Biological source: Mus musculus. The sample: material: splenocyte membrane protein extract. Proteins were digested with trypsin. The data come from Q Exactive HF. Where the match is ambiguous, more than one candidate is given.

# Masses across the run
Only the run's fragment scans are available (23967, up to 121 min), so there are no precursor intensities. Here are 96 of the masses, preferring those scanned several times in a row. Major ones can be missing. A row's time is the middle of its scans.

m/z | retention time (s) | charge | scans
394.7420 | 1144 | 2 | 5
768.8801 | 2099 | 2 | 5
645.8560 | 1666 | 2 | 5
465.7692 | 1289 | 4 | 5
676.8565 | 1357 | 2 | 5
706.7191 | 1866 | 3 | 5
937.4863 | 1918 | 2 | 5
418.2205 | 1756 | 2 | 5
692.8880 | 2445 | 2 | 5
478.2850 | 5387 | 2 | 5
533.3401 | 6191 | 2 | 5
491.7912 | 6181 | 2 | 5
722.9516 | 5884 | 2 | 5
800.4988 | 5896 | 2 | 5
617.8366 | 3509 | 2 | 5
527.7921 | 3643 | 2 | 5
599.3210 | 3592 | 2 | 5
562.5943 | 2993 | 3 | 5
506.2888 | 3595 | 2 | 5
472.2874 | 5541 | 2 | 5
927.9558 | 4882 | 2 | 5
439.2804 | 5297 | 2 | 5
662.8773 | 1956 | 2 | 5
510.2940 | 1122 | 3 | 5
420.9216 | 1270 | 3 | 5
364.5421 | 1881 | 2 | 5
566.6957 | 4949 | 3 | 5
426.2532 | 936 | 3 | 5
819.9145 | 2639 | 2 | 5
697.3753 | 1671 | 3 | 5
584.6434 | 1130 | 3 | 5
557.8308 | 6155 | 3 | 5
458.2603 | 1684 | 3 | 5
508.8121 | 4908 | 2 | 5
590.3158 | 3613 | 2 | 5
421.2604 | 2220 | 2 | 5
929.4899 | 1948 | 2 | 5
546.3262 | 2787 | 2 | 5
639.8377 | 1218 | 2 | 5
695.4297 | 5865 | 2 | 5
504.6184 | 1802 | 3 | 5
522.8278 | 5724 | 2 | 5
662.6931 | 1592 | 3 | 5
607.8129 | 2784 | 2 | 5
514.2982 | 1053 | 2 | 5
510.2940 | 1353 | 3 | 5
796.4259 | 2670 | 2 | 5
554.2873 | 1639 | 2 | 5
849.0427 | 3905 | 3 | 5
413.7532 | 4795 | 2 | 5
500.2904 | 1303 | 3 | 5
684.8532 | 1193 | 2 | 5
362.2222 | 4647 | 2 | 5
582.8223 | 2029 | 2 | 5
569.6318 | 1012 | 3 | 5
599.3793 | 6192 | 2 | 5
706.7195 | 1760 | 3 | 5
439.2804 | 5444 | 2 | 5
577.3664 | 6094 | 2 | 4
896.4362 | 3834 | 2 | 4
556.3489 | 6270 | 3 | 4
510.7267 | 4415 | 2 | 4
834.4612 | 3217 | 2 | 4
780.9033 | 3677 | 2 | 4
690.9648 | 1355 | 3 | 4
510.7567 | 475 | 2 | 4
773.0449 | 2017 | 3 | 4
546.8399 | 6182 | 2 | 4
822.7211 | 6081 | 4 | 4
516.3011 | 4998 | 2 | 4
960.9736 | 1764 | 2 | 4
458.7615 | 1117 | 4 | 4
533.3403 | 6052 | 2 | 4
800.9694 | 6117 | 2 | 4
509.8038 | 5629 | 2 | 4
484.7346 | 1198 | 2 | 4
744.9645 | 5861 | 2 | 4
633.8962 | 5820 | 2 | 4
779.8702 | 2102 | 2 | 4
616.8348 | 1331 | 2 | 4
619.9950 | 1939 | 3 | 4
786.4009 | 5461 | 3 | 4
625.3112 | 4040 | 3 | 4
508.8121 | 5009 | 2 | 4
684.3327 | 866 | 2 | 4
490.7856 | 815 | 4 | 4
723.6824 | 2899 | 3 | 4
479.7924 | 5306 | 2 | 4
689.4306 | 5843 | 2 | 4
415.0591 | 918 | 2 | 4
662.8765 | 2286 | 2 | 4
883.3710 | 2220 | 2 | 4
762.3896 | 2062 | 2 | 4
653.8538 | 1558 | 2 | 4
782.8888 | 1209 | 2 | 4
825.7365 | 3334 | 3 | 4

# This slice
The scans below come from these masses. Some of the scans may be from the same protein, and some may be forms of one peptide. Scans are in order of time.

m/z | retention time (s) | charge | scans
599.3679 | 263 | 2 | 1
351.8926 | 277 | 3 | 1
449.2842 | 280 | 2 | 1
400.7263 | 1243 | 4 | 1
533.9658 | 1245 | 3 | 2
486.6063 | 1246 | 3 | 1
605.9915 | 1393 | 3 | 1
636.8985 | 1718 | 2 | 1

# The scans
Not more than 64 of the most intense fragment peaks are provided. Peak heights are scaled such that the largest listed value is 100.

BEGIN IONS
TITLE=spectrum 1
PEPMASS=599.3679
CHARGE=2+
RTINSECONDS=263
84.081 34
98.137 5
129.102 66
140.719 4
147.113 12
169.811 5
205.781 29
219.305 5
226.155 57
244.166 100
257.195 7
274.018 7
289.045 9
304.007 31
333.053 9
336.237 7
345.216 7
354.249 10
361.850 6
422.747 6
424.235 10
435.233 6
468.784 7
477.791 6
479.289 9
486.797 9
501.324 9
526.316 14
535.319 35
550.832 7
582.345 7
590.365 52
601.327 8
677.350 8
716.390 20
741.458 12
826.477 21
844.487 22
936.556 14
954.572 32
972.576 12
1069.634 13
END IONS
Peptide: KPKKATGAATPK
Estimated confidence: 99%
Source protein: Histone H1.2 (H1-2, P15864) (or a close relative)
Explained peaks:
* 84.08 = imm. K-NH3
* 129.10 = y_1-H2O
* 147.11 = y_1
* 226.16 = b_2
* 244.17 = y_2
* 257.20 = internal-KK
* 336.24 = b_3-H2O
* 345.22 = y_3
* 354.25 = b_3
* 422.75 = y_9^2
* 468.78 = b_10-H2O^2
* 477.79 = b_10^2
* 486.80 = y_10^2
* 526.32 = b_11^2
* 535.32 = y_11^2
* 590.37 = p-H2O^2
* 716.39 = y_8
* 826.48 = y_9-H2O
* 844.49 = y_9
* 936.56 = b_10-H2O
* 954.57 = b_10
* 972.58 = y_10
* 1069.63 = y_11

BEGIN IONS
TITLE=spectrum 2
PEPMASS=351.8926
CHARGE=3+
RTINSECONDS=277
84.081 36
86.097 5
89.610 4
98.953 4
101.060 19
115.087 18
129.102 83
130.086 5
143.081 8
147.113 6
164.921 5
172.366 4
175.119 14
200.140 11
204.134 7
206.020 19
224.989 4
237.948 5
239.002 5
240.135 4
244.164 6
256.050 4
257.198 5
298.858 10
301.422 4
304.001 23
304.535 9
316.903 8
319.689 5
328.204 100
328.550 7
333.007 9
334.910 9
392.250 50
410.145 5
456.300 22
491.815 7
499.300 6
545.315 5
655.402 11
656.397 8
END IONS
Peptide: AAKKPAGVRR
Estimated confidence: 99%
Source protein: Histone H1.2 (H1-2, P15864)
Explained peaks:
* 84.08 = imm. K-NH3
* 115.09 = a_2
* 143.08 = b_2
* 175.12 = y_1
* 200.14 = b_4^2
* 257.20 = internal-KK
* 304.54 = y_8^3
* 319.69 = y_6-NH3^2
* 328.20 = y_6^2
* 392.25 = y_7^2
* 456.30 = y_8^2
* 491.82 = y_9^2
* 655.40 = y_6

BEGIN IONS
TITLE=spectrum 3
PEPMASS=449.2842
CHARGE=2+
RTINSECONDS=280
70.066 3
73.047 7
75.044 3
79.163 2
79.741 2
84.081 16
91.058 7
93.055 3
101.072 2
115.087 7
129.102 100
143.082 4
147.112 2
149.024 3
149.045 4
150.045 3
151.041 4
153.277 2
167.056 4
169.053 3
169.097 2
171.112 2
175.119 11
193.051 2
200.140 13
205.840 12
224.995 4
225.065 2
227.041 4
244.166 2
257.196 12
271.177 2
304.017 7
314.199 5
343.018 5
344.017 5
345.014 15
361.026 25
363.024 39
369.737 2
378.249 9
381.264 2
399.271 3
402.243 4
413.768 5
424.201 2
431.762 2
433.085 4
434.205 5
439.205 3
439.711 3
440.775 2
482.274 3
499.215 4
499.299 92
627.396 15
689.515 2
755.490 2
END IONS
Relative to scan 2, the neutral mass is about 156.10 Da lighter. Shared peaks include scan 2's b_2, b_4^2 and y_1. Moved by the same mass, divided by the ion's charge: that scan's y_6 to 499.30 (y_5 here), y_7^2 to 314.20 (y_6^2 here), y_8^2 to 378.25 (y_7^2 here), y_9^2 to 413.77 (y_8^2 here).
Peptide: AAKKPAGVR
Estimated confidence: 99%
Source protein: Histone H1.2 (H1-2, P15864)
Explained peaks:
* 70.07 = imm. P
* 84.08 = imm. K-NH3
* 115.09 = a_2
* 143.08 = b_2
* 175.12 = y_1
* 200.14 = b_4^2
* 271.18 = b_3
* 314.20 = y_6^2
* 369.74 = y_7-NH3^2
* 378.25 = y_7^2
* 381.26 = b_4-H2O
* 399.27 = b_4
* 402.24 = y_4
* 413.77 = y_8^2
* 440.78 = p-NH3^2
* 482.27 = y_5-NH3
* 499.30 = y_5
* 627.40 = y_6
* 755.49 = y_7

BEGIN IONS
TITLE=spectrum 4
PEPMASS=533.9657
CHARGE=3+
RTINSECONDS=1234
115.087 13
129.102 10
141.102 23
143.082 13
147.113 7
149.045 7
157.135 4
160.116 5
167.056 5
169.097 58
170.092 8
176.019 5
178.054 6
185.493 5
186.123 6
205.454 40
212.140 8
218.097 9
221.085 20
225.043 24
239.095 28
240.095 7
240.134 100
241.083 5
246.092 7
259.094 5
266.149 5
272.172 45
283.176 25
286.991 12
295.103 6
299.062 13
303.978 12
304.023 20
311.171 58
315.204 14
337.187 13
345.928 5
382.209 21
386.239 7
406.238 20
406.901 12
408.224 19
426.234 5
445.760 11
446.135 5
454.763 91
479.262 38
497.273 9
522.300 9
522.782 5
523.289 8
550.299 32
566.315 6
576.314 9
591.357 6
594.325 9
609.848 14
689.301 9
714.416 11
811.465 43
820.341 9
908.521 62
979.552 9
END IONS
Peptide: AAPAAPAAAPPAEKAPAK
Estimated confidence: 99%
Source protein: Histone H1.2 (H1-2, P15864)
Explained peaks:
* 115.09 = a_2
* 129.10 = y_1-H2O
* 141.10 = internal-AP-CO
* 143.08 = b_2
* 147.11 = y_1
* 169.10 = internal-AP
* 212.14 = a_3
* 240.13 = b_3
* 266.15 = internal-APP
* 283.18 = a_4
* 311.17 = b_4
* 315.20 = y_3
* 337.19 = internal-PAAP
* 382.21 = b_5
* 386.24 = y_4
* 406.24 = y_8^2
* 408.22 = internal-PAAPA
* 426.23 = internal-PAEK
* 445.76 = y_9-H2O^2
* 454.76 = y_9^2
* 479.26 = b_6
* 497.27 = internal-PAEKA
* 522.30 = a_7
* 523.29 = internal-PPAEK
* 550.30 = b_7
* 594.33 = internal-PPAEKA
* 609.85 = y_13^2
* 714.42 = y_7
* 811.47 = y_8
* 908.52 = y_9
* 979.55 = y_10

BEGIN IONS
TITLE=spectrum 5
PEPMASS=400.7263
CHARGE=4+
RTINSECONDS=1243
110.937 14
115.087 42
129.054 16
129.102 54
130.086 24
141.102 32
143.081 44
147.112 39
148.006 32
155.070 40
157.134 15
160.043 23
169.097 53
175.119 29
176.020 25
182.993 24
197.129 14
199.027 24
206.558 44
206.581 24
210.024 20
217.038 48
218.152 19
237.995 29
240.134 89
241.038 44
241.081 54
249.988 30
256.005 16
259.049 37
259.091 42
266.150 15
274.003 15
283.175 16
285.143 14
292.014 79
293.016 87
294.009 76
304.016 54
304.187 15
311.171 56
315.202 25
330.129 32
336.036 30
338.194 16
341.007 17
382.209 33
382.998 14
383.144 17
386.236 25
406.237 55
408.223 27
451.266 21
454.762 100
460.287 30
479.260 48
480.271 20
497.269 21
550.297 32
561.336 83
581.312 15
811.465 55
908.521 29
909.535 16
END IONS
The same neutral mass as scan 4, at another charge and at about the same time. Shared peaks include scan 4's b_7, y_1, y_3, y_4, y_8, y_8^2, y_9 and y_9^2.
Peptide: AAPAAPAAAPPAEKAPAK
Estimated confidence: 99%
Source protein: Histone H1.2 (H1-2, P15864)
Explained peaks:
* 115.09 = a_2
* 129.10 = y_1-H2O
* 130.09 = y_1-NH3
* 143.08 = b_2
* 147.11 = y_1
* 218.15 = y_2
* 240.13 = b_3
* 266.15 = internal-APP
* 283.18 = a_4
* 311.17 = b_4
* 315.20 = y_3
* 382.21 = b_5
* 386.24 = y_4
* 406.24 = y_8^2
* 408.22 = internal-PAAPA
* 451.27 = a_6
* 454.76 = y_9^2
* 479.26 = b_6
* 497.27 = internal-PAEKA
* 550.30 = b_7
* 811.47 = y_8
* 908.52 = y_9

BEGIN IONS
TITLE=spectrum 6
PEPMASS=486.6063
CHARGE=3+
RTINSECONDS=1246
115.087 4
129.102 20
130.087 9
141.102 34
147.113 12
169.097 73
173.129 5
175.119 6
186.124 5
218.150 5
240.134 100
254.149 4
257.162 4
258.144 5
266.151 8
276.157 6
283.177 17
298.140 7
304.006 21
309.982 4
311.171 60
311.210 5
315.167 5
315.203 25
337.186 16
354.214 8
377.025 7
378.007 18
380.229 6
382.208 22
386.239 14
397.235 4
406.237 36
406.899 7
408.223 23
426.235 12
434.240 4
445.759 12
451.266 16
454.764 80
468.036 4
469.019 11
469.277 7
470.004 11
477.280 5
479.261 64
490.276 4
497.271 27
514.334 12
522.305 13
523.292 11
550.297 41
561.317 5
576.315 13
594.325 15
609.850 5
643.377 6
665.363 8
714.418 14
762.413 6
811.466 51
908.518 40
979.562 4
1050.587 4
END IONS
Against scan 4, the neutral mass is about 142.08 Da lighter. The peaks in common include that scan's y_4, y_7, y_8, y_8^2, y_9, y_9^2, y_10 and y_13^2. Shifted by that mass: that scan's b_4 to 169.10 (b_2 here), b_5 to 240.13 (b_3 here), b_6 to 337.19 (b_4 here), b_7 to 408.22 (b_5 here).
Peptide: PAAPAAAPPAEKAPAK
Estimated confidence: 99%
Source protein: Histone H1.2 (H1-2, P15864)
Explained peaks:
* 129.10 = y_1-H2O
* 130.09 = y_1-NH3
* 141.10 = a_2
* 147.11 = y_1
* 169.10 = b_2
* 218.15 = y_2
* 240.13 = b_3
* 258.14 = internal-EK
* 266.15 = internal-APP
* 298.14 = internal-PAE
* 311.17 = internal-AAPA
* 315.20 = y_3
* 337.19 = b_4
* 380.23 = a_5
* 386.24 = y_4
* 397.24 = y_8-H2O^2
* 406.24 = y_8^2
* 406.90 = y_13^3
* 408.22 = b_5
* 426.24 = internal-PAEK
* 445.76 = y_9-H2O^2
* 451.27 = a_6
* 454.76 = y_9^2
* 479.26 = b_6
* 490.28 = y_10^2
* 497.27 = internal-PAEKA
* 514.33 = y_5
* 522.31 = a_7
* 550.30 = b_7
* 561.32 = y_12^2
* 594.33 = internal-PPAEKA
* 609.85 = y_13^2
* 643.38 = y_6
* 714.42 = y_7
* 811.47 = y_8
* 908.52 = y_9
* 979.56 = y_10
* 1050.59 = y_11

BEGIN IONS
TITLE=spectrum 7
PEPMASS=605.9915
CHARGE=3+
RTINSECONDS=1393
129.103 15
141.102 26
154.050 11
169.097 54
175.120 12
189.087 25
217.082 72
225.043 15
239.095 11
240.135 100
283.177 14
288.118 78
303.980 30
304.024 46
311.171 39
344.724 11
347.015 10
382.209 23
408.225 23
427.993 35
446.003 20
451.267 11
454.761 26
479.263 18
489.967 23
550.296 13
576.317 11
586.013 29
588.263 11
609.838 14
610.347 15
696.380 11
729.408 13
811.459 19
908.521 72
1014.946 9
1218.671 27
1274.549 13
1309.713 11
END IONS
Compared with scan 5, the neutral mass is about 216.08 Da heavier. Shared peaks include that scan's y_8, y_9 and y_9^2.
Peptide: SEAAPAAPAAAPPAEKAPAK
Estimated confidence: 90%
Source protein: Histone H1.2 (H1-2, P15864)
Explained peaks:
* 129.10 = y_1-H2O
* 189.09 = a_2
* 217.08 = b_2
* 240.14 = internal-AAP
* 288.12 = b_3
* 311.17 = internal-AAPA
* 408.23 = internal-PAAPA
* 454.76 = y_9^2
* 479.26 = internal-PAAPAA
* 609.84 = y_13^2
* 729.41 = y_16^2
* 811.46 = y_8
* 908.52 = y_9
* 1218.67 = y_13

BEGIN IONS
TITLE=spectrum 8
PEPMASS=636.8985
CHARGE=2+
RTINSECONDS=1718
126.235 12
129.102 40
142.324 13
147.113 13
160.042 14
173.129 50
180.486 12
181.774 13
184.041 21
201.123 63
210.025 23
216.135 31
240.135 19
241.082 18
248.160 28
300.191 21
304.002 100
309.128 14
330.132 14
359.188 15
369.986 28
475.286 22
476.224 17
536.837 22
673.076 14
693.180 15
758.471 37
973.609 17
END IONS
Peptide: SLVSKGILVQTK
Estimated confidence: 99%
Source protein: Histone H1.2 (H1-2, P15864)
Explained peaks:
* 129.10 = y_1-H2O
* 147.11 = y_1
* 173.13 = a_2
* 201.12 = b_2
* 216.14 = internal-SK
* 248.16 = y_2
* 300.19 = b_3
* 359.19 = y_3-NH3
* 475.29 = y_4
* 536.84 = y_10^2
* 758.47 = y_7
* 973.61 = y_9

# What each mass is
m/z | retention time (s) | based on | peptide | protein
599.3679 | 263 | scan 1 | KPKKATGAATPK | H1-2 (or a close relative)
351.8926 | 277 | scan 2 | AAKKPAGVRR | H1-2
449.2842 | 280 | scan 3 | AAKKPAGVR | H1-2
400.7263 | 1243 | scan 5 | AAPAAPAAAPPAEKAPAK | H1-2
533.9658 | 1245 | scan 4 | AAPAAPAAAPPAEKAPAK | H1-2
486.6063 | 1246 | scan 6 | PAAPAAAPPAEKAPAK | H1-2
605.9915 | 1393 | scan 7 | SEAAPAAPAAAPPAEKAPAK | H1-2
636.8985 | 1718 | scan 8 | SLVSKGILVQTK | H1-2

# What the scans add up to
- Scans 1, 2, 3, 4, 5, 6, 7 and 8: 7 peptides of Histone H1.2 (H1-2, P15864). These scans cover residues 2-21, 24-33, 86-97 and 137-148 of its 212 residues. 1 of the peptides could also come from a close relative.